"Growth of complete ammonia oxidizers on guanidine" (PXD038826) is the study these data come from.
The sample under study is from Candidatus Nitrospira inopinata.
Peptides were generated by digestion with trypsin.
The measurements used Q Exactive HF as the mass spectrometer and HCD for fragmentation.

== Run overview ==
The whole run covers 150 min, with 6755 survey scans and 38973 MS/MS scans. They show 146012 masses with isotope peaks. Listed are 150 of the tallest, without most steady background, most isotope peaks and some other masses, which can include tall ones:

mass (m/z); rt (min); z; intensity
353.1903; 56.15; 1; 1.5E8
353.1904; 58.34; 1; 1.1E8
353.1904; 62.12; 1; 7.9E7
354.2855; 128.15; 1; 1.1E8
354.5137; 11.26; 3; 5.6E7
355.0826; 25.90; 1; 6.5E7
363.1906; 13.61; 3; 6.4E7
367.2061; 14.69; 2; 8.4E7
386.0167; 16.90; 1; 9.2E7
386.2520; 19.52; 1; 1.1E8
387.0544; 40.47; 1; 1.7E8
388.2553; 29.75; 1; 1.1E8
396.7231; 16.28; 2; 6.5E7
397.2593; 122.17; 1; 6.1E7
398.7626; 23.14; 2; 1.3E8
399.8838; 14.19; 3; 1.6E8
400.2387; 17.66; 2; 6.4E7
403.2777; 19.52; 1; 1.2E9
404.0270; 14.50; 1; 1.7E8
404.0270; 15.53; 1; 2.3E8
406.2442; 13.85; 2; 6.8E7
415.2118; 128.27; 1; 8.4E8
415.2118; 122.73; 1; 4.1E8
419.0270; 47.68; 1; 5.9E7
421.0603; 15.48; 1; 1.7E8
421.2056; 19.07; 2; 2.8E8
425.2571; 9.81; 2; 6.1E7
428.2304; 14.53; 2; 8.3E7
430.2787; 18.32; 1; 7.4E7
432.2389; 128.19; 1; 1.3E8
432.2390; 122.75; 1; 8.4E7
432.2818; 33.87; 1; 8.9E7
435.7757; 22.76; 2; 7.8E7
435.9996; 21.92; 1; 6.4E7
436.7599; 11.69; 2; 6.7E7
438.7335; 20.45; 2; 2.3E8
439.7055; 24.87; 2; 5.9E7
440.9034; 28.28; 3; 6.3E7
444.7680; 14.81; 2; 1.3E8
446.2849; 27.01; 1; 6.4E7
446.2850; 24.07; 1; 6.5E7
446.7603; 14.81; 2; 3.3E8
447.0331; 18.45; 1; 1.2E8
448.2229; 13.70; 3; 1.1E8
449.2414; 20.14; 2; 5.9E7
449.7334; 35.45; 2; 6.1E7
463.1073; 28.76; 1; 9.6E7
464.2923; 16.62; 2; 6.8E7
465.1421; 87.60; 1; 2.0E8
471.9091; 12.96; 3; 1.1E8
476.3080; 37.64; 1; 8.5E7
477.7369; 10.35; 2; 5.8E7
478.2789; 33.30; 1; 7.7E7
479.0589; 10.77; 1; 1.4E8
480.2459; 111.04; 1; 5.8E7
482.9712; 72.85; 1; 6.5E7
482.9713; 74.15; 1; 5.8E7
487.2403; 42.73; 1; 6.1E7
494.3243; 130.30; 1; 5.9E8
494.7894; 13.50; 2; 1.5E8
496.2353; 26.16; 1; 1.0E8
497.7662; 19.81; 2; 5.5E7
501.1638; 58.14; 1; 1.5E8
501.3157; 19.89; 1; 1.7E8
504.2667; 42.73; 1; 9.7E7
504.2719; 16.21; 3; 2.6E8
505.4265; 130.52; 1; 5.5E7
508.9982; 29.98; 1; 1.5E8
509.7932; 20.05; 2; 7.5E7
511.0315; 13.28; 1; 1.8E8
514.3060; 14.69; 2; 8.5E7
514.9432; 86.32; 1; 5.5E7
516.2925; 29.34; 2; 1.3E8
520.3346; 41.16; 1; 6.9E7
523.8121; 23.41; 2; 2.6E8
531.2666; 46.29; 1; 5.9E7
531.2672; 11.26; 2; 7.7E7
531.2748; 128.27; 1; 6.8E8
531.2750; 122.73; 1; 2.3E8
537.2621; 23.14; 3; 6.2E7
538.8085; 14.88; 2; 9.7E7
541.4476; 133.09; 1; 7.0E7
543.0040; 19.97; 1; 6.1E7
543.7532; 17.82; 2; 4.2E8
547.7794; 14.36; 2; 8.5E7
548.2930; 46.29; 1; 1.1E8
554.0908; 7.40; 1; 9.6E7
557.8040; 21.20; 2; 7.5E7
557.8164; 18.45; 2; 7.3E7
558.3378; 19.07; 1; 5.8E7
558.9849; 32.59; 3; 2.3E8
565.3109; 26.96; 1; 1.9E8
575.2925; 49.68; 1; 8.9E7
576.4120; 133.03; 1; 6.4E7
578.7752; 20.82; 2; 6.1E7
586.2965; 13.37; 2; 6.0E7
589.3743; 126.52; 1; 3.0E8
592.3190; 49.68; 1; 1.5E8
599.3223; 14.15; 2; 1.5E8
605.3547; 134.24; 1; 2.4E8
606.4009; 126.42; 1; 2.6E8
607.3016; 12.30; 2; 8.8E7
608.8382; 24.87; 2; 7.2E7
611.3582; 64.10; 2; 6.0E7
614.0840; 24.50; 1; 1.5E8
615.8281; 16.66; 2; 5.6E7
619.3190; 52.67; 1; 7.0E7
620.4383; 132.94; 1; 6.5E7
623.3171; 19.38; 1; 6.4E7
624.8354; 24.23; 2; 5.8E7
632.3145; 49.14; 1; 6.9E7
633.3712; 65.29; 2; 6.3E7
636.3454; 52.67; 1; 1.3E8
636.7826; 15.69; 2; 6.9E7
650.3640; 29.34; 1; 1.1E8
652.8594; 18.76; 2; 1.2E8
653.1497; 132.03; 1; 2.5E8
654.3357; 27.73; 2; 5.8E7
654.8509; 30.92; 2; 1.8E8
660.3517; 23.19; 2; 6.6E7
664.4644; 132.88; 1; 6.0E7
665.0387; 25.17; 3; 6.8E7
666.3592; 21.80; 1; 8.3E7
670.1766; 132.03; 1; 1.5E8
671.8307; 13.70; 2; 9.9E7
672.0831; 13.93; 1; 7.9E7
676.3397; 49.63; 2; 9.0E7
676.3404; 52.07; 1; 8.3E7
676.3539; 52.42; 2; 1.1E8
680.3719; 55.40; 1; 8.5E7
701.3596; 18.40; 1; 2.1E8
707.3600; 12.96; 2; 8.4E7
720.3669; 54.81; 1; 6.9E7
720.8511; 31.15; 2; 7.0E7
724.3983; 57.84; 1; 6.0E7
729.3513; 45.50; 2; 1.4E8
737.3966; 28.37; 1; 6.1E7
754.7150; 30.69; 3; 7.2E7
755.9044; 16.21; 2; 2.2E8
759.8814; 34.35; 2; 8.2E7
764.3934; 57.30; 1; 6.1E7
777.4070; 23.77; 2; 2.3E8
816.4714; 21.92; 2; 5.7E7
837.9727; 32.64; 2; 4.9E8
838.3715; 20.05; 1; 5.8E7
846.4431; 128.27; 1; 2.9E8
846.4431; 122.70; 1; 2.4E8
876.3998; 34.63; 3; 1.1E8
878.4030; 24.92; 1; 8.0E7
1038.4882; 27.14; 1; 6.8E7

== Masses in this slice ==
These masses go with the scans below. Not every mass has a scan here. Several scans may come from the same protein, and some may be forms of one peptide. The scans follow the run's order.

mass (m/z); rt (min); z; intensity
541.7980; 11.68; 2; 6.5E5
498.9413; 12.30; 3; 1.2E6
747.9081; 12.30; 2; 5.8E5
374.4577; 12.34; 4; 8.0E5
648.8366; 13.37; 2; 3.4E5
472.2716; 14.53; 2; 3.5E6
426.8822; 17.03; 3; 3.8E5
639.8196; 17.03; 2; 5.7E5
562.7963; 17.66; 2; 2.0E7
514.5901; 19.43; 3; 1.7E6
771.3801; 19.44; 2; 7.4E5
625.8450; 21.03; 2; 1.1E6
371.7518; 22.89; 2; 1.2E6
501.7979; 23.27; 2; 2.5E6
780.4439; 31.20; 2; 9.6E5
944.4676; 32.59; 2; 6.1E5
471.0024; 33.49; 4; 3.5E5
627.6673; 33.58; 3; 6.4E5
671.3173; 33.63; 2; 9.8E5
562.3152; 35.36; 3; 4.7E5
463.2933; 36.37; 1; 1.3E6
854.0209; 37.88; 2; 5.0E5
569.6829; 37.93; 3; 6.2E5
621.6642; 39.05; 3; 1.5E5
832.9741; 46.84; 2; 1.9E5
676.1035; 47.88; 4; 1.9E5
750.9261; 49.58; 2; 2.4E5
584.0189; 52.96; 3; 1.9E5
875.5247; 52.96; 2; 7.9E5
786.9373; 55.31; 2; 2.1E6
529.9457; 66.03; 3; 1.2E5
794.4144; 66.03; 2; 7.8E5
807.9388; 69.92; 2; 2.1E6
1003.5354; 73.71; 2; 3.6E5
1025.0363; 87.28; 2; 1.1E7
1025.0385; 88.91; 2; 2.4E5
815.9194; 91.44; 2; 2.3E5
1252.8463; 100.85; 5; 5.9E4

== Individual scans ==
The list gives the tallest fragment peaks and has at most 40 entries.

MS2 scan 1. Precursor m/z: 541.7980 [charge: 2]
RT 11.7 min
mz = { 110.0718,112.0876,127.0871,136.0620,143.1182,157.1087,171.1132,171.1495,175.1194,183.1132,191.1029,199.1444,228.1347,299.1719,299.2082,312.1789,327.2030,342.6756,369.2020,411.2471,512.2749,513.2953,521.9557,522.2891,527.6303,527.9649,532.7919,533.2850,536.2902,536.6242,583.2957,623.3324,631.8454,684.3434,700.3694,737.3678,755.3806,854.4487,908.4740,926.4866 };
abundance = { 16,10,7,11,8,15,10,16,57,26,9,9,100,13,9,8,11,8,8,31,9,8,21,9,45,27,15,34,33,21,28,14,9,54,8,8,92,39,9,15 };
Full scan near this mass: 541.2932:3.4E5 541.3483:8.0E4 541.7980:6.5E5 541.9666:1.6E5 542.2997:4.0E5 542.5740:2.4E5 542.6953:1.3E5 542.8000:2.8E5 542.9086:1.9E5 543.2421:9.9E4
Assignments:
110.07,imm H
112.09,imm R-NH3
143.12,int AV-CO
157.11,y1-H2O
171.11,int AV
171.15,int VV-CO
175.12,y1
199.14,int VV
228.13,b3
299.21,a4
312.18,y2
327.20,b4
342.68,y6^2
411.25,y3
583.30,y5
684.34,y6
737.37,y7-H2O
755.38,y7
854.45,y8
Proposed sequence: GAVVATGDVHR picked at isotope +1, 90%
Source protein: 2,3-Bisphosphoglycerate-independent phosphoglycerate mutase (apgM, A0A0S4KPQ3, Candidatus Nitrospira)

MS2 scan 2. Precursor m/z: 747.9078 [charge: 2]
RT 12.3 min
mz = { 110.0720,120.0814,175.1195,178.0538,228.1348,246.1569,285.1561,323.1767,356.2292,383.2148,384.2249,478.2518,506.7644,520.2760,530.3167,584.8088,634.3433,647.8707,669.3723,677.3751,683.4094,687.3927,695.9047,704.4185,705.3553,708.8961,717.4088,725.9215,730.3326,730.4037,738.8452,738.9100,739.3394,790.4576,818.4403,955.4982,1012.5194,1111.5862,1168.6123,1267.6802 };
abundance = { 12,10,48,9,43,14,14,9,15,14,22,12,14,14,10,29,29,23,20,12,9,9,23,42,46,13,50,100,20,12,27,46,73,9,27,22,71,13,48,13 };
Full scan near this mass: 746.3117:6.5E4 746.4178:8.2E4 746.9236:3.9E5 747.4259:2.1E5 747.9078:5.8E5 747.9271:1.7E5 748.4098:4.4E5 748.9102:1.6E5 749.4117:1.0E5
Assignments:
110.07,imm H
175.12,y1
228.13,b3
246.16,y2
356.23,a5
383.21,y3
384.22,b5
478.25,y8^2
506.76,y9^2
520.28,y4
584.81,y11^2
634.34,y12^2
677.38,b8
705.36,y6
790.46,b9
818.44,y7
955.50,y8
1012.52,y9
1111.59,y10
1168.61,y11
1267.68,y12
Proposed sequence: AGVVGVGHLGQHHAR, 99%
Source protein: Putative Oxidoreductase, Gfo/Idh/MocA family (NITINOP_3131, A0A0S4KUN8, Candidatus Nitrospira)

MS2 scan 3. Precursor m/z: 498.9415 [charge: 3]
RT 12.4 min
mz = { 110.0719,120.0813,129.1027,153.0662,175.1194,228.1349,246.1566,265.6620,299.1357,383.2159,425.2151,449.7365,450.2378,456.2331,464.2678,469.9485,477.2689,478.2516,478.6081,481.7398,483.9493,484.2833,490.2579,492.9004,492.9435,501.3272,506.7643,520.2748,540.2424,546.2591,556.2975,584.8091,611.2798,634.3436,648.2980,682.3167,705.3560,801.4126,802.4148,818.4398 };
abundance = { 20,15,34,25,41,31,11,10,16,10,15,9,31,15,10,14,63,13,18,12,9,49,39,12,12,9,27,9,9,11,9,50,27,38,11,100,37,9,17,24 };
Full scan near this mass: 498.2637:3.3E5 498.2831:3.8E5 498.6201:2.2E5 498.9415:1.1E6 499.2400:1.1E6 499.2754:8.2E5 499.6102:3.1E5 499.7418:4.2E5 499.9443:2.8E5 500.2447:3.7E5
The same neutral mass as scan 2, at another charge and at about the same time. Shared peaks include that scan's y3, y4, y6, y7, y8^2, y9^2, y11^2 and y12^2.
Assignments:
110.07,imm H
175.12,y1
228.13,b3
246.16,y2
383.22,y3
478.25,y8^2
506.76,y9^2
520.27,y4
556.30,y10^2
584.81,y11^2
634.34,y12^2
705.36,y6
801.41,y7-NH3
818.44,y7
Proposed sequence: AGVVGVGHLGQHHAR, 99%
Source protein: Putative Oxidoreductase, Gfo/Idh/MocA family (NITINOP_3131, A0A0S4KUN8, Candidatus Nitrospira)

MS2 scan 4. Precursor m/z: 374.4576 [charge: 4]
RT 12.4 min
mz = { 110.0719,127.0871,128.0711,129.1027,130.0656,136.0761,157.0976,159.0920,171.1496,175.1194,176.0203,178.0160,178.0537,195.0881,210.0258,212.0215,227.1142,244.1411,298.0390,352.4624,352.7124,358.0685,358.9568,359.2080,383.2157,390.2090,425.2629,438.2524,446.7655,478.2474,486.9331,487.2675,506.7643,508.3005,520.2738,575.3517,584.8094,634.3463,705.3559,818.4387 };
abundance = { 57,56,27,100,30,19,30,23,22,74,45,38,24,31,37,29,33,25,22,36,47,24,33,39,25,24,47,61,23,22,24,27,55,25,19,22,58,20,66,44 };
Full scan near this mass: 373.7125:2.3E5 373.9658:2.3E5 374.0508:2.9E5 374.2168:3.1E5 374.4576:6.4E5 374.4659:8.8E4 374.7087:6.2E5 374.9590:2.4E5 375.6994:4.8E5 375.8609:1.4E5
Same neutral mass as scan 2, in a different charge state and at about the same time. Shared peaks include scan 2's y1, y3, y4, y6, y7, y9^2, y11^2 and y12^2.
Assignments:
110.07,imm H
175.12,y1
383.22,y3
390.21,y11^3
506.76,y9^2
520.27,y4
584.81,y11^2
634.35,y12^2
705.36,y6
818.44,y7
Proposed sequence: AGVVGVGHLGQHHAR, 99%
Source protein: Putative Oxidoreductase, Gfo/Idh/MocA family (NITINOP_3131, A0A0S4KUN8, Candidatus Nitrospira)

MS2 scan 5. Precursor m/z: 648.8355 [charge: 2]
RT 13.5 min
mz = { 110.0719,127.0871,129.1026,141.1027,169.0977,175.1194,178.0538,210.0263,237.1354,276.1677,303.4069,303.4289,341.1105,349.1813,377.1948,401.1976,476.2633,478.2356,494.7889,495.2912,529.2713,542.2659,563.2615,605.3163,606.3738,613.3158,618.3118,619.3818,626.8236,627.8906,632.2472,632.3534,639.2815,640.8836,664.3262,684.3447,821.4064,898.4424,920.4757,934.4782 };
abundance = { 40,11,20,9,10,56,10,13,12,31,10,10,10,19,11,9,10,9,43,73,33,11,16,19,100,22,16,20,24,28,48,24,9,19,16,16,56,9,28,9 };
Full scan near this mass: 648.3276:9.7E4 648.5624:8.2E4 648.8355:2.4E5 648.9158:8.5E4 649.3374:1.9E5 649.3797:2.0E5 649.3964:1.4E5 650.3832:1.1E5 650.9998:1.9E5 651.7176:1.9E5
Assignments:
110.07,imm H
141.10,a2
169.10,b2
175.12,y1
377.19,b4
476.26,b5
529.27,y8^2
613.32,b6
684.34,y5
821.41,y6
920.48,y7
Proposed sequence: APAHVHYQAFR, 99%
Source protein: DUF3422 domain-containing protein (NITINOP_3269, A0A0S4KV19, Candidatus Nitrospira)

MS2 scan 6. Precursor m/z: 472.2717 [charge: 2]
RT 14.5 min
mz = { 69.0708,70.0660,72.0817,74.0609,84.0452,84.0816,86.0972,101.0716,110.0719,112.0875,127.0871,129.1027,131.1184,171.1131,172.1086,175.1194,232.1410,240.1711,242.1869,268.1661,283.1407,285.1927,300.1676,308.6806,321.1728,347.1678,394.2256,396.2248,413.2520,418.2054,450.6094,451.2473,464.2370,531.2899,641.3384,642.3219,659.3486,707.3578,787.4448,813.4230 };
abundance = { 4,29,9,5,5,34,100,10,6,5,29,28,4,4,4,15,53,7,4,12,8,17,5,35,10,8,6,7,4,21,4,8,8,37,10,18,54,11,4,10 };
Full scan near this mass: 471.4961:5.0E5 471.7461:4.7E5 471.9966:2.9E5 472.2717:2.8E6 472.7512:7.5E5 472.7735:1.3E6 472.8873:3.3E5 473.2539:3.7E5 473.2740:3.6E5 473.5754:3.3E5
Assignments:
84.05,imm Q-NH3
84.08,imm K-NH3
86.10,imm L/I
101.07,imm Q
112.09,imm R-NH3
129.10,a1
175.12,y1
232.14,y2
268.17,b2-NH3
285.19,b2
321.17,y6-H2O^2
347.17,y3
394.23,y7^2
396.22,b3-NH3
413.25,b3
418.21,y4
531.29,y5
641.34,y6-H2O
642.32,y6-NH3
659.35,y6
787.44,y7
Proposed sequence: (carb)-IKQLADGR, 70% or IK(carb)QLADGR, 15%
These differ only in where the modification sits.
Source protein: Putative Signal peptide peptidase SppA (NITINOP_2880, A0A0S4KTS5, Candidatus Nitrospira)

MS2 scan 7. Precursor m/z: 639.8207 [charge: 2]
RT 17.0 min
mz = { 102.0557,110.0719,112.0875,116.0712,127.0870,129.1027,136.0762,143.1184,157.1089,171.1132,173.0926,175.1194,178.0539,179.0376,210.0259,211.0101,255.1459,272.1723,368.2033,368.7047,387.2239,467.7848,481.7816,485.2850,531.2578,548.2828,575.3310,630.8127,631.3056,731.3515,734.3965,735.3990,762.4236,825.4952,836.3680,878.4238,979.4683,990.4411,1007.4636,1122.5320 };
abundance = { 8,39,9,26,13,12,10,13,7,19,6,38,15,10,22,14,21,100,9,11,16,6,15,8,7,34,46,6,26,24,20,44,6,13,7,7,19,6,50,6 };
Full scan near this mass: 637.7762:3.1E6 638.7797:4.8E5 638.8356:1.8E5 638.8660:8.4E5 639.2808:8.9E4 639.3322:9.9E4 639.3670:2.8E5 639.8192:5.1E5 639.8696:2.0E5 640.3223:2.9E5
Assignments:
102.06,imm E
112.09,imm R-NH3
136.08,imm Y
157.11,y1-H2O
175.12,y1
255.15,y2-NH3
272.17,y2
531.26,b4-NH3
548.28,b4
630.81,parent-H2O^2
631.31,parent-NH3^2
731.35,y6
878.42,b7
979.47,a8
990.44,b8-NH3
1007.46,b8
1122.53,y9
Proposed sequence: RIYDQMAEPR, 99%
Source protein: NADH-quinone oxidoreductase subunit B (nuoB, A0A0S4KPI8, Candidatus Nitrospira)

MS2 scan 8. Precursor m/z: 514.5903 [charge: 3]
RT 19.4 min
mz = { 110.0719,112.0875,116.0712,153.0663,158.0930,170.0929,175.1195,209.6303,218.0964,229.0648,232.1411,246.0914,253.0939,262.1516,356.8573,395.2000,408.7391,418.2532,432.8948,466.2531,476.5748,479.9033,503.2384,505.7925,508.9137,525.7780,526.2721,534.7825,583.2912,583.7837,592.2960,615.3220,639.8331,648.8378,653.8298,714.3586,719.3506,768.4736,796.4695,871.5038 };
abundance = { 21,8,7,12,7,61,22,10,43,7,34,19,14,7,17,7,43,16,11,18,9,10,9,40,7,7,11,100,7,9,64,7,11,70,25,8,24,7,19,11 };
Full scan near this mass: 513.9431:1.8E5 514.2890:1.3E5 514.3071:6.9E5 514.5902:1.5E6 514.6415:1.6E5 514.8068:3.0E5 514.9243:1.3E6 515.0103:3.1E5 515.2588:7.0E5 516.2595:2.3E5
Assignments:
110.07,imm H
112.09,imm R-NH3
158.09,y1-NH3
175.12,y1
209.63,y3^2
218.10,a2
229.06,b2-NH3
246.09,b2
253.09,int DH
262.15,y2
395.20,y10^3
408.74,y7^2
418.25,y3
432.89,y11^3
466.25,y8^2
476.57,y12^3
508.91,parent-NH3^3
525.78,y9-H2O^2
526.27,y9-NH3^2
534.78,y9^2
583.29,y10-H2O^2
583.78,y10-NH3^2
592.30,y10^2
615.32,y5-NH3
639.83,y11-H2O^2
648.84,y11^2
714.36,y12^2
Proposed sequence: NMLDHDAIVDRSR, 99%
Source protein: Putative Iron(III) dicitrate transport protein FecA (NITINOP_1884, A0A0S4KUJ1, Candidatus Nitrospira)

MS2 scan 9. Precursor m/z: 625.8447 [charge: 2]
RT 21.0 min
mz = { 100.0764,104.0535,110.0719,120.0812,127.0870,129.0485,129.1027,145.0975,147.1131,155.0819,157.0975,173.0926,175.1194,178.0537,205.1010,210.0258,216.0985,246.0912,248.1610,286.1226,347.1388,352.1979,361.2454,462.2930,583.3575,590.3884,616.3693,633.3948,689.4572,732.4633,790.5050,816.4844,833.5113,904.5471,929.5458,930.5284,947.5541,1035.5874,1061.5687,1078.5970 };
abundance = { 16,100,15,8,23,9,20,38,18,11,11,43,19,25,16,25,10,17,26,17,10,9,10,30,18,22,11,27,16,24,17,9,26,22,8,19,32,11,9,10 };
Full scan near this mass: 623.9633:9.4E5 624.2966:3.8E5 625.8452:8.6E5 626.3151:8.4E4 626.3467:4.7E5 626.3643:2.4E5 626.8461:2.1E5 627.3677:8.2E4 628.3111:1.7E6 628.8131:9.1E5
Assignments:
104.05,imm M
129.10,y1-H2O
145.10,a2
147.11,y1
155.08,b2-H2O
173.09,b2
216.10,int NT
246.09,int MN
248.16,y2
286.12,b3-H2O
347.14,int TMN
361.25,y3
462.29,y4
616.37,y5-NH3
633.39,y5
732.46,y6
816.48,y7-NH3
833.51,y7
929.55,y8-H2O
930.53,y8-NH3
947.55,y8
1061.57,y9-NH3
1078.60,y9
Proposed sequence: ATMNTVK(carb)TITK, 90%
Source protein: Small ribosomal subunit protein bS20 (rpsT, A0A0S4KPV8, Candidatus Nitrospira)

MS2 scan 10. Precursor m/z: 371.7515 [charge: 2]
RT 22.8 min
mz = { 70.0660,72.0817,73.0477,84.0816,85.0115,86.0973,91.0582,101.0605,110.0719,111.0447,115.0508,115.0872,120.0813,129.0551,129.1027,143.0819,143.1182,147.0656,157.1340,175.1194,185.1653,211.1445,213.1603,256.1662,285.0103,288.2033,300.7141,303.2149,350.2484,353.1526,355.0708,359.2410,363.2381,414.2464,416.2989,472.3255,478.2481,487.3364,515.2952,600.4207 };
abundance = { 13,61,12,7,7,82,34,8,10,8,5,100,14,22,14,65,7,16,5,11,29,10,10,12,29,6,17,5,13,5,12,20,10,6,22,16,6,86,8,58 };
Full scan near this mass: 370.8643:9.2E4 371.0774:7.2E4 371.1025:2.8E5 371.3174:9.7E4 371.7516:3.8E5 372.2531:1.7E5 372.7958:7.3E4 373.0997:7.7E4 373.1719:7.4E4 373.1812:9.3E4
Assignments: -
Proposed sequence: unassigned

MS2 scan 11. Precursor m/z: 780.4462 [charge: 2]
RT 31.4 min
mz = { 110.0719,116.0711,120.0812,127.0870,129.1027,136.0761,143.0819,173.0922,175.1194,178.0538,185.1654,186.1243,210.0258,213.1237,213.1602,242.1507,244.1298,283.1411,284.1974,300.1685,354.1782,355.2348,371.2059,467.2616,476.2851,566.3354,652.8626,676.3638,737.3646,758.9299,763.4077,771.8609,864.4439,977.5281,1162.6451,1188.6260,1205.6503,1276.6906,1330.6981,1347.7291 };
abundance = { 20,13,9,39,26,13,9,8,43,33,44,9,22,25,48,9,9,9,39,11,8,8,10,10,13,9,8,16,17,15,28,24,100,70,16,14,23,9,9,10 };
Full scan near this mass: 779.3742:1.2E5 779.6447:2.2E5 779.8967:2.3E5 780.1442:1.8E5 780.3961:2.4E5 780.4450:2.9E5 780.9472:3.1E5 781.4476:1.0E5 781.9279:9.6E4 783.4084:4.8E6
Assignments:
143.08,int AA
175.12,y1
185.17,a2
213.16,b2
242.15,int VAA
284.20,b3
300.17,int AGK(carb)
355.23,b4
371.21,int AAGK(carb)
476.29,y4
566.34,b6-NH3
676.36,y6
864.44,y8
977.53,y9
1188.63,y11-NH3
1205.65,y11
1276.69,y12
1330.70,y13-NH3
1347.73,y13
Proposed sequence: LVAAGK(carb)ITSAETVTR, 90%
Source protein: Uncharacterized protein (NITINOP_1913, A0A0S4KS81, Candidatus Nitrospira)

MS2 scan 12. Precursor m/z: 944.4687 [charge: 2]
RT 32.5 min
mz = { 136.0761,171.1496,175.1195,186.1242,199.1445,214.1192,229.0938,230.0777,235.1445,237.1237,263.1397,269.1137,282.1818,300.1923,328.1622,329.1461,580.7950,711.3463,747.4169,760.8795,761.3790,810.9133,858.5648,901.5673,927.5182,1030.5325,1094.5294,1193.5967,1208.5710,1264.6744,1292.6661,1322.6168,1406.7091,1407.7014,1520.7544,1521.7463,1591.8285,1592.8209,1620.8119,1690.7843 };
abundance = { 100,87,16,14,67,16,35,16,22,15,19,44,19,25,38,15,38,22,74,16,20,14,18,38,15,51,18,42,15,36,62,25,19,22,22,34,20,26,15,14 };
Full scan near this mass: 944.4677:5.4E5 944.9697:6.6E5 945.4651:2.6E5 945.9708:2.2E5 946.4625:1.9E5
Assignments:
136.08,imm Y
171.15,a2
186.12,int VN-CO
199.14,b2
214.12,int VN
229.09,int NN
235.14,int YV-CO
263.14,int YV
269.11,y2
282.18,b3-H2O
300.19,b3
328.16,int VNN
747.42,b6
760.88,b13^2
761.38,b13^2 M+1
1030.53,b9
1193.60,b10
1264.67,a11
1292.67,b11
1406.71,b12
1407.70,b12 M+1
1520.75,b13
1521.75,b13 M+1
Proposed sequence: VVTYQRPGEYVNNVYS, 99%
Source protein: Putative Signal peptide peptidase SppA (NITINOP_2880, A0A0S4KTS5, Candidatus Nitrospira)

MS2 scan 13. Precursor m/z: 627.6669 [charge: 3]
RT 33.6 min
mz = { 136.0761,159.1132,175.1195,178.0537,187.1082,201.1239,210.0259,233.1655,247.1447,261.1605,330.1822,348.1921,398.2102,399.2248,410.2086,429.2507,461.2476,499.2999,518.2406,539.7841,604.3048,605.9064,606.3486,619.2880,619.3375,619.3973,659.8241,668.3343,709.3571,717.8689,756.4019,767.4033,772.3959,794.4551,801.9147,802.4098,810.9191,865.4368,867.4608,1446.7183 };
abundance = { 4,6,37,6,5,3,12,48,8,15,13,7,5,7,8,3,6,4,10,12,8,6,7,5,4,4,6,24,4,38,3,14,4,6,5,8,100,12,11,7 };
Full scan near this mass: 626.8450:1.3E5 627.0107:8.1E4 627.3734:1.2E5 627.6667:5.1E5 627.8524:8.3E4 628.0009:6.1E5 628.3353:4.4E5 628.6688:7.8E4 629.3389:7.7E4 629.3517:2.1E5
Assignments:
159.11,int SV-CO
175.12,y1
187.11,int SV
201.12,int LS
233.17,a2
261.16,b2
330.18,b3-H2O
348.19,b3
429.25,b4-H2O
518.24,y4
539.78,y9^2
604.30,y10^2
659.82,y11-NH3^2
668.33,y11^2
709.36,y12-NH3^2
717.87,y12^2
767.40,y13^2
801.91,y14-H2O^2
802.41,y14-NH3^2
810.92,y14^2
865.44,y7
867.46,y15^2
Proposed sequence: FLSVVQEGRPHLPMDR, 99%
Source protein: Putative Signal peptide peptidase SppA (NITINOP_2880, A0A0S4KTS5, Candidatus Nitrospira)

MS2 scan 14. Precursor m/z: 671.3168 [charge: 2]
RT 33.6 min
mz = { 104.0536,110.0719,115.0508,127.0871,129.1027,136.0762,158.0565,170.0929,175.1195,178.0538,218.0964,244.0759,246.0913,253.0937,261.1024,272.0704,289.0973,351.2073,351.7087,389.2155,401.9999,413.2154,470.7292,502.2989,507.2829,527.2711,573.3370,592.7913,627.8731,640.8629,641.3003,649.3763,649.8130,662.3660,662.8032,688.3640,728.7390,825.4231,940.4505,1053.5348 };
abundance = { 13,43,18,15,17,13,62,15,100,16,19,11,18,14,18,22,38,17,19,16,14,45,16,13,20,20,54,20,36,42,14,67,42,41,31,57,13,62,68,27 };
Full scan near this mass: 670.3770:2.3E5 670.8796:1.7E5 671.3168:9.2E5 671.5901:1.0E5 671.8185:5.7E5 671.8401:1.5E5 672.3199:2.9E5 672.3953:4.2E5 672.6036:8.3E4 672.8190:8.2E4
Assignments:
104.05,imm M
110.07,imm H
158.06,b1
175.12,y1
253.09,int DH
261.10,a2
272.07,b2-NH3
289.10,b2
389.22,y3
413.22,y7^2
470.73,y8^2
502.30,y4
527.27,y9^2
573.34,y5
592.79,y10^2
662.80,parent-NH3^2
688.36,y6
825.42,y7
940.45,y8
1053.53,y9
Proposed sequence: (carb)-NMLDHDAIVDR, 85%
Source protein: Putative Iron(III) dicitrate transport protein FecA (NITINOP_1884, A0A0S4KUJ1, Candidatus Nitrospira)

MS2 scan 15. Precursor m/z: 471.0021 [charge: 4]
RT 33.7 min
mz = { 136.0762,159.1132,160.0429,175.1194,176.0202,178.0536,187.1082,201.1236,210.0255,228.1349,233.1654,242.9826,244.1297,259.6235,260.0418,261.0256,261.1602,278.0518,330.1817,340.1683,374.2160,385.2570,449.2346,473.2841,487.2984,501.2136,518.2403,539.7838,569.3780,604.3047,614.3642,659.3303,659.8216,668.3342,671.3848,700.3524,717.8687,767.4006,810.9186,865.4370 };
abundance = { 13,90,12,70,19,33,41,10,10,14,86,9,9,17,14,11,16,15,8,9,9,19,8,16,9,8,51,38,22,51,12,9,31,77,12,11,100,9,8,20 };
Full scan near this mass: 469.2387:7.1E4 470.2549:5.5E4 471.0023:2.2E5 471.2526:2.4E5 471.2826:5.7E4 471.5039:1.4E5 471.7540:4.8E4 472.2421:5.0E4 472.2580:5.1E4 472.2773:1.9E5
The same neutral mass as scan 13, at another charge and at about the same time. Recurring here: scan 13's y4, y7, y9^2, y10^2, y11^2, y12^2, y13^2 and y14^2.
Assignments:
159.11,int SV-CO
175.12,y1
187.11,int SV
201.12,int LS
228.13,int VQ
233.17,a2
259.62,y4^2
261.16,b2
330.18,b3-H2O
501.21,y4-NH3
518.24,y4
539.78,y9^2
604.30,y10^2
659.33,y11-H2O^2
659.82,y11-NH3^2
668.33,y11^2
717.87,y12^2
767.40,y13^2
810.92,y14^2
865.44,y7
Proposed sequence: FLSVVQEGRPHLPMDR, 99%
Source protein: Putative Signal peptide peptidase SppA (NITINOP_2880, A0A0S4KTS5, Candidatus Nitrospira)

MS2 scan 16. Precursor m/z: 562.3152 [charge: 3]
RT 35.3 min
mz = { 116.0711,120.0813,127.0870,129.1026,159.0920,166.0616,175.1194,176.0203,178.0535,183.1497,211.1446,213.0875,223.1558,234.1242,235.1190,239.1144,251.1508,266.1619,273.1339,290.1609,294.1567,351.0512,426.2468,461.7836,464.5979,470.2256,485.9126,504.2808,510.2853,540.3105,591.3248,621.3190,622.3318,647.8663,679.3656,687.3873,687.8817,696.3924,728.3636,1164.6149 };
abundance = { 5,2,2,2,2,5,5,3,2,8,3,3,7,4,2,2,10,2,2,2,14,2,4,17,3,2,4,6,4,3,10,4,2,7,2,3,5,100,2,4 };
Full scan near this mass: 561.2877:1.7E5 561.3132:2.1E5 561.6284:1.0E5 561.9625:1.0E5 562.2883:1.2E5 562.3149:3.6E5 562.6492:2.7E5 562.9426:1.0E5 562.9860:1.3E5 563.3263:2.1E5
Assignments:
129.10,a1
175.12,y1
183.15,int PI-CO
211.14,int PI
235.12,int HP
266.16,a2
294.16,b2
426.25,y4
461.78,y8^2
464.60,y13^3
470.23,int PISGD
510.29,y14^3
591.32,b5
647.87,y12^2
679.37,y6-NH3
687.39,y13-H2O^2
687.88,y13-NH3^2
696.39,y6
1164.61,y11-NH3
Proposed sequence: (carb)-LHPISGDLLNRPGPR, 80%
Source protein: Putative Vitamin B12 import system, periplasmic binding protein BtuF (NITINOP_2546, A0A0S4KWH2, Candidatus Nitrospira), if the peptide is right

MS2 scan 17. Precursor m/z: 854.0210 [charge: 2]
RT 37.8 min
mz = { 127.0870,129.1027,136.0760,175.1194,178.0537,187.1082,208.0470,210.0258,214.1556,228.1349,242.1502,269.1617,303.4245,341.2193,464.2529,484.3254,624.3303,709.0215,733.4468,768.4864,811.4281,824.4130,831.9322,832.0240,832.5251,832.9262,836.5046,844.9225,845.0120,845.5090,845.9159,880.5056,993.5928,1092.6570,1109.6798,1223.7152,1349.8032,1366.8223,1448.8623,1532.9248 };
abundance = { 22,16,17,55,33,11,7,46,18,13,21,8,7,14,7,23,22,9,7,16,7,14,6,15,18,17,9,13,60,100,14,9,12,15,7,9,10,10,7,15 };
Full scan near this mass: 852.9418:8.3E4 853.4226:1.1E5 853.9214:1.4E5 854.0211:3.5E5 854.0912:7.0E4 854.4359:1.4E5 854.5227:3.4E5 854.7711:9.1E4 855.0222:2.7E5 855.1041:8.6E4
Assignments:
175.12,y1
187.11,int VS
214.16,a2
242.15,b2
341.22,b3
484.33,y4
733.45,y13^2
768.49,y6
845.01,parent-H2O^2
845.51,parent-NH3^2
880.51,y7-NH3
993.59,y8-NH3
1092.66,y9-NH3
1109.68,y9
1223.72,b11
1349.80,y12-NH3
1366.82,y12
1448.86,y13-NH3
1532.92,b14
Proposed sequence: QLVSAVVLEQRPLVR, 90%
Source protein: Uncharacterized protein (NITINOP_1913, A0A0S4KS81, Candidatus Nitrospira)

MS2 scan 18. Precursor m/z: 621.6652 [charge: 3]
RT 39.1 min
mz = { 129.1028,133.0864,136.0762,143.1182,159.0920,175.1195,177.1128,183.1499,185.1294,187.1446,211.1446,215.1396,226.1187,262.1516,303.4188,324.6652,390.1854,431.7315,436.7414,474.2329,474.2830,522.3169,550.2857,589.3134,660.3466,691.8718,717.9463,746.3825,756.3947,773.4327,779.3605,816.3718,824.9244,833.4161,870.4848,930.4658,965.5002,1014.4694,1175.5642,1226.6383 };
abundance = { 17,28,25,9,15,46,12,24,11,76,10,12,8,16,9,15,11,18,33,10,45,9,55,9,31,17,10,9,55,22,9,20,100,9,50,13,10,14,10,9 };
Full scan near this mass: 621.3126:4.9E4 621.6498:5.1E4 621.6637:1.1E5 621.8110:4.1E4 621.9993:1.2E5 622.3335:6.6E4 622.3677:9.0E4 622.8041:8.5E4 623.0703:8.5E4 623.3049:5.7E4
Assignments:
159.09,imm W
175.12,y1
183.15,int PL-CO
185.13,int LA
187.14,a2
211.14,int PL
215.14,b2
226.12,int PQ
431.73,b7^2
474.28,y3
550.29,y13^3
589.31,y4
660.35,y5
691.87,y11^2
756.39,y12^2
773.43,y6
824.92,y13^2
870.48,y7
1226.64,y10
Proposed sequence: TLHERPQMPLADWLR, 99%
Source protein: DUF3422 domain-containing protein (NITINOP_3269, A0A0S4KV19, Candidatus Nitrospira)

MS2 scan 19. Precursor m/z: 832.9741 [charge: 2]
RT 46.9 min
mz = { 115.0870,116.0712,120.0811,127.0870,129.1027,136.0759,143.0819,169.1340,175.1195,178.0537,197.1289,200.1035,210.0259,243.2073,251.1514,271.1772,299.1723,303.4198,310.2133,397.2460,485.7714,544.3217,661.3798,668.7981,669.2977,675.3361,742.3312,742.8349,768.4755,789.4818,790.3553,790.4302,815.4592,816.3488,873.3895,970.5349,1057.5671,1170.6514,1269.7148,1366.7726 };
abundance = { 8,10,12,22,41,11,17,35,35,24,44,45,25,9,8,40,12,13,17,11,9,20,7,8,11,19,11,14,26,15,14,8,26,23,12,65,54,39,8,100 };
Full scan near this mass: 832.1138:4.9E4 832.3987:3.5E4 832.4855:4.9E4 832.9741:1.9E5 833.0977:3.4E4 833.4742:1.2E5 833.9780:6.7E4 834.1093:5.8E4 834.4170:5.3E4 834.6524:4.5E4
Assignments:
115.09,a2
143.08,b2
169.13,int VP-CO
175.12,y1
197.13,int VP
200.10,b3
271.18,a4
299.17,b4
310.21,int PVL
397.25,int PVLS
485.77,y9^2
544.32,y5
970.53,y9
1057.57,y10
1170.65,y11
1269.71,y12
1366.77,y13
Proposed sequence: AAGVPVLSPTIDIANAR, 99%
Source protein: Putative Oxidoreductase, Gfo/Idh/MocA family (NITINOP_3131, A0A0S4KUN8, Candidatus Nitrospira)

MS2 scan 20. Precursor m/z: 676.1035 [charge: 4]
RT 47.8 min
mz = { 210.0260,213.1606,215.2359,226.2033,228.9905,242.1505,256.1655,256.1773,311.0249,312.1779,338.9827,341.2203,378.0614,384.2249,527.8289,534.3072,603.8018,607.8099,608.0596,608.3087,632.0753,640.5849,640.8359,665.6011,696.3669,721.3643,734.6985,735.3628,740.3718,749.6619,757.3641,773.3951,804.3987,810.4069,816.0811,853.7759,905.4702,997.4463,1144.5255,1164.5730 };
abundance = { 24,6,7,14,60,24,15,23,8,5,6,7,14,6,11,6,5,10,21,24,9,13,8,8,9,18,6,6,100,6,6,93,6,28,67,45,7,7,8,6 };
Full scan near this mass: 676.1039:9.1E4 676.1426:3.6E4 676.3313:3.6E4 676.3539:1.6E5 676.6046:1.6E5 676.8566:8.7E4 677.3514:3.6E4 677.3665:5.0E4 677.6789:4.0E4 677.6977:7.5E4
Assignments: -
Proposed sequence: no reliable match

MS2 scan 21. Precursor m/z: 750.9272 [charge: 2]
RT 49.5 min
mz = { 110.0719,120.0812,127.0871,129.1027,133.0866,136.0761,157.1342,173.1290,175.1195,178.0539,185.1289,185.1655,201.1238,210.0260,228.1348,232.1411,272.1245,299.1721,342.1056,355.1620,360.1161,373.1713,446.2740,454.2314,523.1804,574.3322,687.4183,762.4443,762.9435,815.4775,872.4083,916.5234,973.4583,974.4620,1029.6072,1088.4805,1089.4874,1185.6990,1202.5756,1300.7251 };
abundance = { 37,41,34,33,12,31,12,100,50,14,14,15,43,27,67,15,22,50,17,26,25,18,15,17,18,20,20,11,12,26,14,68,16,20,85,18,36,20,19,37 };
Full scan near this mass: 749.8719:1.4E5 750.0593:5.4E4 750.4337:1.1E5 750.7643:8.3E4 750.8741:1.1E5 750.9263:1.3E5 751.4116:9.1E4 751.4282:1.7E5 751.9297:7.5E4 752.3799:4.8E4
Assignments:
173.13,a2
175.12,y1
201.12,b2
232.14,y2
272.12,int VDG
355.16,b4-H2O
373.17,b4
446.27,y4
454.23,b5-H2O
574.33,y5
687.42,y6
815.48,y7
916.52,y8
1029.61,y9
1185.70,y11
1300.73,y12
Proposed sequence: TVDGVLTQIQTLGR, 99%
Source protein: Putative Vitamin B12 import system, periplasmic binding protein BtuF (NITINOP_2546, A0A0S4KWH2, Candidatus Nitrospira)

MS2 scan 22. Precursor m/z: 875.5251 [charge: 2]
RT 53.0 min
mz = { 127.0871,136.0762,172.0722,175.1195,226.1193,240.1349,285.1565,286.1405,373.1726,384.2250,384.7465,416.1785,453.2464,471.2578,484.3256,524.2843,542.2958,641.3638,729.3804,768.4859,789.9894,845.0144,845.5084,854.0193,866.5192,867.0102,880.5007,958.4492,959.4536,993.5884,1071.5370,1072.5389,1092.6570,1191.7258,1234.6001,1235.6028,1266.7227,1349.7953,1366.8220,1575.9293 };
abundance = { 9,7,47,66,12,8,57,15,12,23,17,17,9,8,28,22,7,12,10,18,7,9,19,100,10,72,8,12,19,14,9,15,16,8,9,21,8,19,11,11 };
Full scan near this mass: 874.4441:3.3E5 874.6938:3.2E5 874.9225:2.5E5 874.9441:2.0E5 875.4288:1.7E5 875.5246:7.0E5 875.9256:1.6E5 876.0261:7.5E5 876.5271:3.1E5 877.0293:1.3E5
Against scan 17, this peptide measures about 43.01 Da heavier. Shared peaks include scan 17's y1, y4, y6 and y12. Shifted by that mass: scan 17's b2 to 285.16, b3 to 384.23, b11 to 1266.72, b14 to 1575.93.
Assignments:
172.07,b1
175.12,y1
285.16,b2
384.23,b3
453.25,b4-H2O
471.26,b4
484.33,y4
524.28,b5-H2O
542.30,b5
641.36,b6
768.49,y6
789.99,y14^2
866.52,parent-H2O^2
867.01,parent-NH3^2
880.50,y7-NH3
993.59,y8-NH3
1092.66,y9-NH3
1191.73,y10-NH3
1266.72,b11
1349.80,y12-NH3
1366.82,y12
1575.93,b14
Proposed sequence: (carb)-QLVSAVVLEQRPLVR, 90%
Source protein: Uncharacterized protein (NITINOP_1913, A0A0S4KS81, Candidatus Nitrospira)

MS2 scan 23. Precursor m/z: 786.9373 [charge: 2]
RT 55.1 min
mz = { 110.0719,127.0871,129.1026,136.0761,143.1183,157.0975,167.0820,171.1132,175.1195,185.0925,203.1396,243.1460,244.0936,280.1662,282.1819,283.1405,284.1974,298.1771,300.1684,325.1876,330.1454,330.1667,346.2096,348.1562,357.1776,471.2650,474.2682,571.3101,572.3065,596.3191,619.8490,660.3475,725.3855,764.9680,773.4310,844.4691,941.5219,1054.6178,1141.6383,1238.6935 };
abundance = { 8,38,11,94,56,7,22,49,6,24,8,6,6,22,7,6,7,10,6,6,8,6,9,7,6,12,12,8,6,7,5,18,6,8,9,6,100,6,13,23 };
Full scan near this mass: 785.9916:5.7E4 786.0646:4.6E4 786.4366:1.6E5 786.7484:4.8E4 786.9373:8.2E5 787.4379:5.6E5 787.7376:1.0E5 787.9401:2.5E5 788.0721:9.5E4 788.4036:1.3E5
Assignments:
129.10,y1-H2O
136.08,imm Y
143.12,a2
157.10,int PS-CO
167.08,int PS-H2O
171.11,b2
185.09,int PS
280.17,int PSL-H2O
282.18,int LPA
298.18,int PSL
330.15,int YPS-H2O
346.21,y4
348.16,int YPS
471.27,y9^2
474.27,y5
596.32,int PALWQ
619.85,y12^2
660.35,y6
773.43,y7
844.47,y8
941.52,y9
1141.64,y11
1238.69,y12
Proposed sequence: GIYPSLPALWQAGAK picked at isotope +1, 99%
Source protein: Putative Iron(III) dicitrate transport protein FecA (NITINOP_1884, A0A0S4KUJ1, Candidatus Nitrospira)

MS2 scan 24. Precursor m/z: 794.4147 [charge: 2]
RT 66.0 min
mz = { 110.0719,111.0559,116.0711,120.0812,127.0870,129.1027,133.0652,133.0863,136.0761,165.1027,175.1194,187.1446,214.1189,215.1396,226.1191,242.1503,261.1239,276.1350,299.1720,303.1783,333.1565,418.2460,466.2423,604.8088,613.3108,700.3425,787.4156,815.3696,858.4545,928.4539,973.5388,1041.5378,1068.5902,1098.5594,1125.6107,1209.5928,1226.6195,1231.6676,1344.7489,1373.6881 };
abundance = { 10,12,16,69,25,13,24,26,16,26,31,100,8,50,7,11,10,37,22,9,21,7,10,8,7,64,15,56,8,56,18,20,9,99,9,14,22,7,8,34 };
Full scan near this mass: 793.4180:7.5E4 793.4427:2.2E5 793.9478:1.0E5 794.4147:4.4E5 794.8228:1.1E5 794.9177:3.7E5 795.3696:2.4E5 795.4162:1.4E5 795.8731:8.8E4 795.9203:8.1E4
Assignments:
120.08,imm F
136.08,imm Y
175.12,y1
187.14,a2
215.14,b2
276.14,int FQ
299.17,int QGL
303.18,y2
333.16,int FQG
466.24,y3
604.81,y10-H2O^2
613.31,y4
700.34,y5
815.37,y6
928.45,y7
1041.54,y8
1098.56,y9
1209.59,y10-NH3
1226.62,y10
1373.69,y11
Proposed sequence: TIFQGLIDSFYQR, 99%
Source protein: Putative Signal peptide peptidase SppA (NITINOP_2880, A0A0S4KTS5, Candidatus Nitrospira)

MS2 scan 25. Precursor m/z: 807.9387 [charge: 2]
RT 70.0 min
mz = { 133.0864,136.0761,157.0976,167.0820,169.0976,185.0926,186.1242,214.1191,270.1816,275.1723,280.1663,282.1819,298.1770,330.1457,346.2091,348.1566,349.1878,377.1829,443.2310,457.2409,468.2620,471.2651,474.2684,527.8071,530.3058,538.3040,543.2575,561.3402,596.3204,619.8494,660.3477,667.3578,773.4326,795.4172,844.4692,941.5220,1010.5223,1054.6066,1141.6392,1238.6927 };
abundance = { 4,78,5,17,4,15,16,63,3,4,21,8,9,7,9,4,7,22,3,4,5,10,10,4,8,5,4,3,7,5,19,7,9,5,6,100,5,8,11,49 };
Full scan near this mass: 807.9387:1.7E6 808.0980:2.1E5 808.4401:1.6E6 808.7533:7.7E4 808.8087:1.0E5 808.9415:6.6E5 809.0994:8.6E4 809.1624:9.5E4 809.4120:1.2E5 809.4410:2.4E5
Assignments:
136.08,imm Y
157.10,int PS-CO
167.08,int PS-H2O
169.10,int PA
185.09,int PS
186.12,a2
214.12,b2
275.17,y3
280.17,int PSL-H2O
282.18,int LPA
298.18,int PSL
330.15,int YPS-H2O
346.21,y4
348.16,int YPS
349.19,a3
377.18,b3
457.24,y5-NH3
468.26,int PALW
471.27,y9^2
474.27,y5
527.81,y10^2
543.26,b5-H2O
596.32,int PALWQ
619.85,y12^2
660.35,y6
667.36,int PALWQA
773.43,y7
844.47,y8
941.52,y9
1054.61,y10
1141.64,y11
1238.69,y12
Proposed sequence: (carb)-GIYPSLPALWQAGAK, 85%
Source protein: Putative Iron(III) dicitrate transport protein FecA (NITINOP_1884, A0A0S4KUJ1, Candidatus Nitrospira)

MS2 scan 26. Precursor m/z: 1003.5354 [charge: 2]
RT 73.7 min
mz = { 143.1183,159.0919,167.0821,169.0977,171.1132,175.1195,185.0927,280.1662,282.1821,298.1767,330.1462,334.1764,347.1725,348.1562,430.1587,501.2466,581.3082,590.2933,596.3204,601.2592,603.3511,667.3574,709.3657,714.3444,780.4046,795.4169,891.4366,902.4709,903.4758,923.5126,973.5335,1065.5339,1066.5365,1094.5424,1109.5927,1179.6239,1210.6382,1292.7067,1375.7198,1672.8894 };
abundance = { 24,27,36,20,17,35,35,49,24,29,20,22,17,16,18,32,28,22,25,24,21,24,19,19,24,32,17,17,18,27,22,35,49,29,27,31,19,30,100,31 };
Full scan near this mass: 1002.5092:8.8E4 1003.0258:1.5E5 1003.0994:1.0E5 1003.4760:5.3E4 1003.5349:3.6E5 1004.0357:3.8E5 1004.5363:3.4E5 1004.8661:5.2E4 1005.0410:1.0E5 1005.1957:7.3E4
Assignments:
143.12,a2
159.09,imm W
171.11,b2
280.17,int PSL-H2O
282.18,int LPA
298.18,int PSL
330.15,int YPS-H2O
334.18,b3
348.16,int YPS
581.31,y4
596.32,int PALWQ
667.36,int PALWQA
709.37,y6
780.40,y7
891.44,y8-NH3
1094.54,y9
1375.72,y12
1672.89,y15
Proposed sequence: GIYPSLPALWQAGAKWTF, 90%
Source protein: Putative Iron(III) dicitrate transport protein FecA (NITINOP_1884, A0A0S4KUJ1, Candidatus Nitrospira)

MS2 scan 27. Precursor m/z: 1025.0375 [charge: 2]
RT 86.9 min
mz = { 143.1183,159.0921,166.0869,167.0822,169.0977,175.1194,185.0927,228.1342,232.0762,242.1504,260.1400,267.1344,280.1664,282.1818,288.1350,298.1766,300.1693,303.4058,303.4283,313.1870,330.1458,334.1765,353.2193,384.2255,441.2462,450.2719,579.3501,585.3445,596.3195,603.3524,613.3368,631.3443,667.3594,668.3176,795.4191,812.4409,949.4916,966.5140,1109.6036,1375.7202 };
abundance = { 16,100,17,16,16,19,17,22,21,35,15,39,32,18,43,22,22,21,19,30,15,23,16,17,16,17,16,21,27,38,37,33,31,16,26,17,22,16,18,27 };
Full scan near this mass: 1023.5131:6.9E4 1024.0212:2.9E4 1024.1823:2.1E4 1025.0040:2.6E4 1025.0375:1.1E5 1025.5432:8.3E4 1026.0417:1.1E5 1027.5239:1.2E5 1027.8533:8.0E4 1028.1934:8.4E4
Assignments:
143.12,a2
159.09,imm W
166.09,y1
267.13,y2
280.17,int PSL-H2O
282.18,int LPA
298.18,int PSL
300.17,int GAK(carb)
334.18,b3
579.35,int PSLPAL
596.32,int PALWQ
603.35,a6
613.34,b6-H2O
631.34,b6
667.36,int PALWQA
Proposed sequence: GIYPSLPALWQAGAK(carb)WTF, 40%
Source protein: Putative Iron(III) dicitrate transport protein FecA (NITINOP_1884, A0A0S4KUJ1, Candidatus Nitrospira), if the peptide is right

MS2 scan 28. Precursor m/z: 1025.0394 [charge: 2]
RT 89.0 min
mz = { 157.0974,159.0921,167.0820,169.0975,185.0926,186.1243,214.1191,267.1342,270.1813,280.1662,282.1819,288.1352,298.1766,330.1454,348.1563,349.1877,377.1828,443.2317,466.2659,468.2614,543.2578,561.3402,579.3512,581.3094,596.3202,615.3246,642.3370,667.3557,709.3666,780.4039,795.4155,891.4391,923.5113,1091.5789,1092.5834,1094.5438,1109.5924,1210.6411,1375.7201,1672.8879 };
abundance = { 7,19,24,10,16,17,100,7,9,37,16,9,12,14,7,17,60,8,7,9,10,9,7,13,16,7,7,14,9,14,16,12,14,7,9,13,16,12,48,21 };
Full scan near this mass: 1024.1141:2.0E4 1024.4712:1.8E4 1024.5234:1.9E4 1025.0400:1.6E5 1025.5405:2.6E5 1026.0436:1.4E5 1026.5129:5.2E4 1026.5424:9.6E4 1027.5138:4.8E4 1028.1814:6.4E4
Assignments:
157.10,int PS-CO
159.09,imm W
167.08,int PS-H2O
169.10,int PA
185.09,int PS
186.12,a2
214.12,b2
267.13,y2
280.17,int PSL-H2O
282.18,int LPA
288.14,int WT
298.18,int PSL
330.15,int YPS-H2O
348.16,int YPS
349.19,a3
377.18,b3
466.27,int PSLPA
468.26,int PALW
543.26,b5-H2O
579.35,int PSLPAL
581.31,y4
596.32,int PALWQ
667.36,int PALWQA
709.37,y6
780.40,y7
891.44,y8-NH3
1094.54,y9
1375.72,y12
1672.89,y15
Proposed sequence: (carb)-GIYPSLPALWQAGAKWTF, 40%
Source protein: Putative Iron(III) dicitrate transport protein FecA (NITINOP_1884, A0A0S4KUJ1, Candidatus Nitrospira), if the peptide is right

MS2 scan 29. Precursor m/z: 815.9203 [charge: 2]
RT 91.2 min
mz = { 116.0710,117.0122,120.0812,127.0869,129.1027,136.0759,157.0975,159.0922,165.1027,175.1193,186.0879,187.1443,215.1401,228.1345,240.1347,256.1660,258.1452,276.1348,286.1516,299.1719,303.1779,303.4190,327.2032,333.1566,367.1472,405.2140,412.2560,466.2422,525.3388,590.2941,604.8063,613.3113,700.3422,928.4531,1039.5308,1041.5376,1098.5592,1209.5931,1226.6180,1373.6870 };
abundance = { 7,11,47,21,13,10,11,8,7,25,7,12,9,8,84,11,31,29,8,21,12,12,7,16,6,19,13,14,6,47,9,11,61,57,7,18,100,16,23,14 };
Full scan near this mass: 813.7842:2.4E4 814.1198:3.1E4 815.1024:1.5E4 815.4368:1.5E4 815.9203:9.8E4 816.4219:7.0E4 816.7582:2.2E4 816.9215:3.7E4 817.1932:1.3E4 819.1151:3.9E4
Relative to scan 24, this peptide measures about 43.01 Da heavier. Recurring here: that scan's y3, y4, y5, y7, y8, y9, y10 and y11. Shifted by that mass: scan 24's b2 to 258.15.
Assignments:
120.08,imm F
136.08,imm Y
175.12,y1
186.09,int QG
240.13,b2-H2O
258.15,b2
276.13,int FQ
286.15,y2-NH3
299.17,int QGL
303.18,y2
333.16,int FQG
405.21,b3
412.26,int QGLI
466.24,y3
590.29,b5
604.81,y10-H2O^2
613.31,y4
700.34,y5
928.45,y7
1041.54,y8
1098.56,y9
1209.59,y10-NH3
1226.62,y10
1373.69,y11
Proposed sequence: (carb)-TIFQGLIDSFYQR, 90%
Source protein: Putative Signal peptide peptidase SppA (NITINOP_2880, A0A0S4KTS5, Candidatus Nitrospira)

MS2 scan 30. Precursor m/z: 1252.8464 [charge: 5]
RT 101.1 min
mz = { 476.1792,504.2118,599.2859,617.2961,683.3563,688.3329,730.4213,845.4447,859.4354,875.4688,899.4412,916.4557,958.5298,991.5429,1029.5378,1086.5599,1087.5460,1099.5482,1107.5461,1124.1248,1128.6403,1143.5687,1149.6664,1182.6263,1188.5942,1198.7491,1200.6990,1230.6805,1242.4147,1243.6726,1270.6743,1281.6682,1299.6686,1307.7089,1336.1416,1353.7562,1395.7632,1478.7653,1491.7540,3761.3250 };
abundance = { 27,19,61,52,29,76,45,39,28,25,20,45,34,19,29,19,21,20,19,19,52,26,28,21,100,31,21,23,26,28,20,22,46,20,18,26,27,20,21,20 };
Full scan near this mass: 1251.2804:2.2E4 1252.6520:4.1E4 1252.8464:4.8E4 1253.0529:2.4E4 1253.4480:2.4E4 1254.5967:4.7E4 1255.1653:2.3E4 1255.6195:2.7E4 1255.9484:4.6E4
Assignments: -
Proposed sequence: no confident match

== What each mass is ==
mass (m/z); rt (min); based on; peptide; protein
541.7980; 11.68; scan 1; GAVVATGDVHR picked at isotope +1; apgM
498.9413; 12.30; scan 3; AGVVGVGHLGQHHAR; Putative Oxidoreductase, Gfo/Idh/MocA family (A0A0S4KUN8)
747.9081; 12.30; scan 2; AGVVGVGHLGQHHAR; Putative Oxidoreductase, Gfo/Idh/MocA family (A0A0S4KUN8)
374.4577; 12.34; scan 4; AGVVGVGHLGQHHAR; Putative Oxidoreductase, Gfo/Idh/MocA family (A0A0S4KUN8)
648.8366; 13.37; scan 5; APAHVHYQAFR; DUF3422 domain-containing protein (A0A0S4KV19)
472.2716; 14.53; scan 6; (carb)-IKQLADGR (site uncertain); Putative Signal peptide peptidase SppA (A0A0S4KTS5)
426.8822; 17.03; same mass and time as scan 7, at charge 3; RIYDQMAEPR; nuoB
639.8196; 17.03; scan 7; RIYDQMAEPR; nuoB
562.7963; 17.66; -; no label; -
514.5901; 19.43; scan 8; NMLDHDAIVDRSR; Putative Iron(III) dicitrate transport protein FecA (A0A0S4KUJ1)
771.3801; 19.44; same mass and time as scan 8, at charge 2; NMLDHDAIVDRSR; Putative Iron(III) dicitrate transport protein FecA (A0A0S4KUJ1)
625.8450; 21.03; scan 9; ATMNTVK(carb)TITK; rpsT
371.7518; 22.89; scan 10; no label; -
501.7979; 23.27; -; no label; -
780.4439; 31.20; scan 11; LVAAGK(carb)ITSAETVTR; Uncharacterized protein (A0A0S4KS81)
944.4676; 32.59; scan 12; VVTYQRPGEYVNNVYS; Putative Signal peptide peptidase SppA (A0A0S4KTS5)
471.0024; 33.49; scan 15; FLSVVQEGRPHLPMDR; Putative Signal peptide peptidase SppA (A0A0S4KTS5)
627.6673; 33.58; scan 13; FLSVVQEGRPHLPMDR; Putative Signal peptide peptidase SppA (A0A0S4KTS5)
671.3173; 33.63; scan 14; (carb)-NMLDHDAIVDR; Putative Iron(III) dicitrate transport protein FecA (A0A0S4KUJ1)
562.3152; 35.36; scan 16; (carb)-LHPISGDLLNRPGPR (uncertain); Putative Vitamin B12 import system, periplasmic binding protein BtuF (A0A0S4KWH2), if the peptide is right
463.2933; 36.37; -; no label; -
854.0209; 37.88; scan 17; QLVSAVVLEQRPLVR; Uncharacterized protein (A0A0S4KS81)
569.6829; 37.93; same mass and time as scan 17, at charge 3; QLVSAVVLEQRPLVR; Uncharacterized protein (A0A0S4KS81)
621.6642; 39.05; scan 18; TLHERPQMPLADWLR; DUF3422 domain-containing protein (A0A0S4KV19)
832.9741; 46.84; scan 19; AAGVPVLSPTIDIANAR; Putative Oxidoreductase, Gfo/Idh/MocA family (A0A0S4KUN8)
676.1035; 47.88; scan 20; no label; -
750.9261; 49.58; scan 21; TVDGVLTQIQTLGR; Putative Vitamin B12 import system, periplasmic binding protein BtuF (A0A0S4KWH2)
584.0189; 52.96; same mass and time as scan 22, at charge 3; (carb)-QLVSAVVLEQRPLVR; Uncharacterized protein (A0A0S4KS81)
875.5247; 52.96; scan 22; (carb)-QLVSAVVLEQRPLVR; Uncharacterized protein (A0A0S4KS81)
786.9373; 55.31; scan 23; GIYPSLPALWQAGAK picked at isotope +1; Putative Iron(III) dicitrate transport protein FecA (A0A0S4KUJ1)
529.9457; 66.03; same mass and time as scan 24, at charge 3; TIFQGLIDSFYQR; Putative Signal peptide peptidase SppA (A0A0S4KTS5)
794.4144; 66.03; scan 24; TIFQGLIDSFYQR; Putative Signal peptide peptidase SppA (A0A0S4KTS5)
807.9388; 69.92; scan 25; (carb)-GIYPSLPALWQAGAK; Putative Iron(III) dicitrate transport protein FecA (A0A0S4KUJ1)
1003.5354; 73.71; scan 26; GIYPSLPALWQAGAKWTF; Putative Iron(III) dicitrate transport protein FecA (A0A0S4KUJ1)
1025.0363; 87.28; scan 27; GIYPSLPALWQAGAK(carb)WTF (only a guess); Putative Iron(III) dicitrate transport protein FecA (A0A0S4KUJ1), if the peptide is right
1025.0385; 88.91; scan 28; (carb)-GIYPSLPALWQAGAKWTF (only a guess); Putative Iron(III) dicitrate transport protein FecA (A0A0S4KUJ1), if the peptide is right
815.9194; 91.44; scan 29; (carb)-TIFQGLIDSFYQR; Putative Signal peptide peptidase SppA (A0A0S4KTS5)
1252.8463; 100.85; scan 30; no label; -

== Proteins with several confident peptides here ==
- Scans 2, 3, 4 and 19: 2 peptides of Putative Oxidoreductase, Gfo/Idh/MocA family (NITINOP_3131, A0A0S4KUN8, Candidatus Nitrospira). These scans cover residues 6-20 and 183-199 of its 334 residues.
- Scans 5 and 18: 2 peptides of DUF3422 domain-containing protein (NITINOP_3269, A0A0S4KV19, Candidatus Nitrospira). These scans cover residues 17-42 of its 476 residues.
- Scans 6, 12, 13, 15, 24 and 29: 4 peptides of Putative Signal peptide peptidase SppA (NITINOP_2880, A0A0S4KTS5, Candidatus Nitrospira). These scans cover residues 200-236 and 273-288 of its 321 residues.
- Scans 8, 14, 23, 25 and 26: 4 peptides of Putative Iron(III) dicitrate transport protein FecA (NITINOP_1884, A0A0S4KUJ1, Candidatus Nitrospira). These scans cover residues 760-790 of its 790 residues. Scans 27 and 28 may belong here too.
- Scans 11, 17 and 22: 2 peptides of Uncharacterized protein (NITINOP_1913, A0A0S4KS81, Candidatus Nitrospira). These scans cover residues 187-216 of its 221 residues.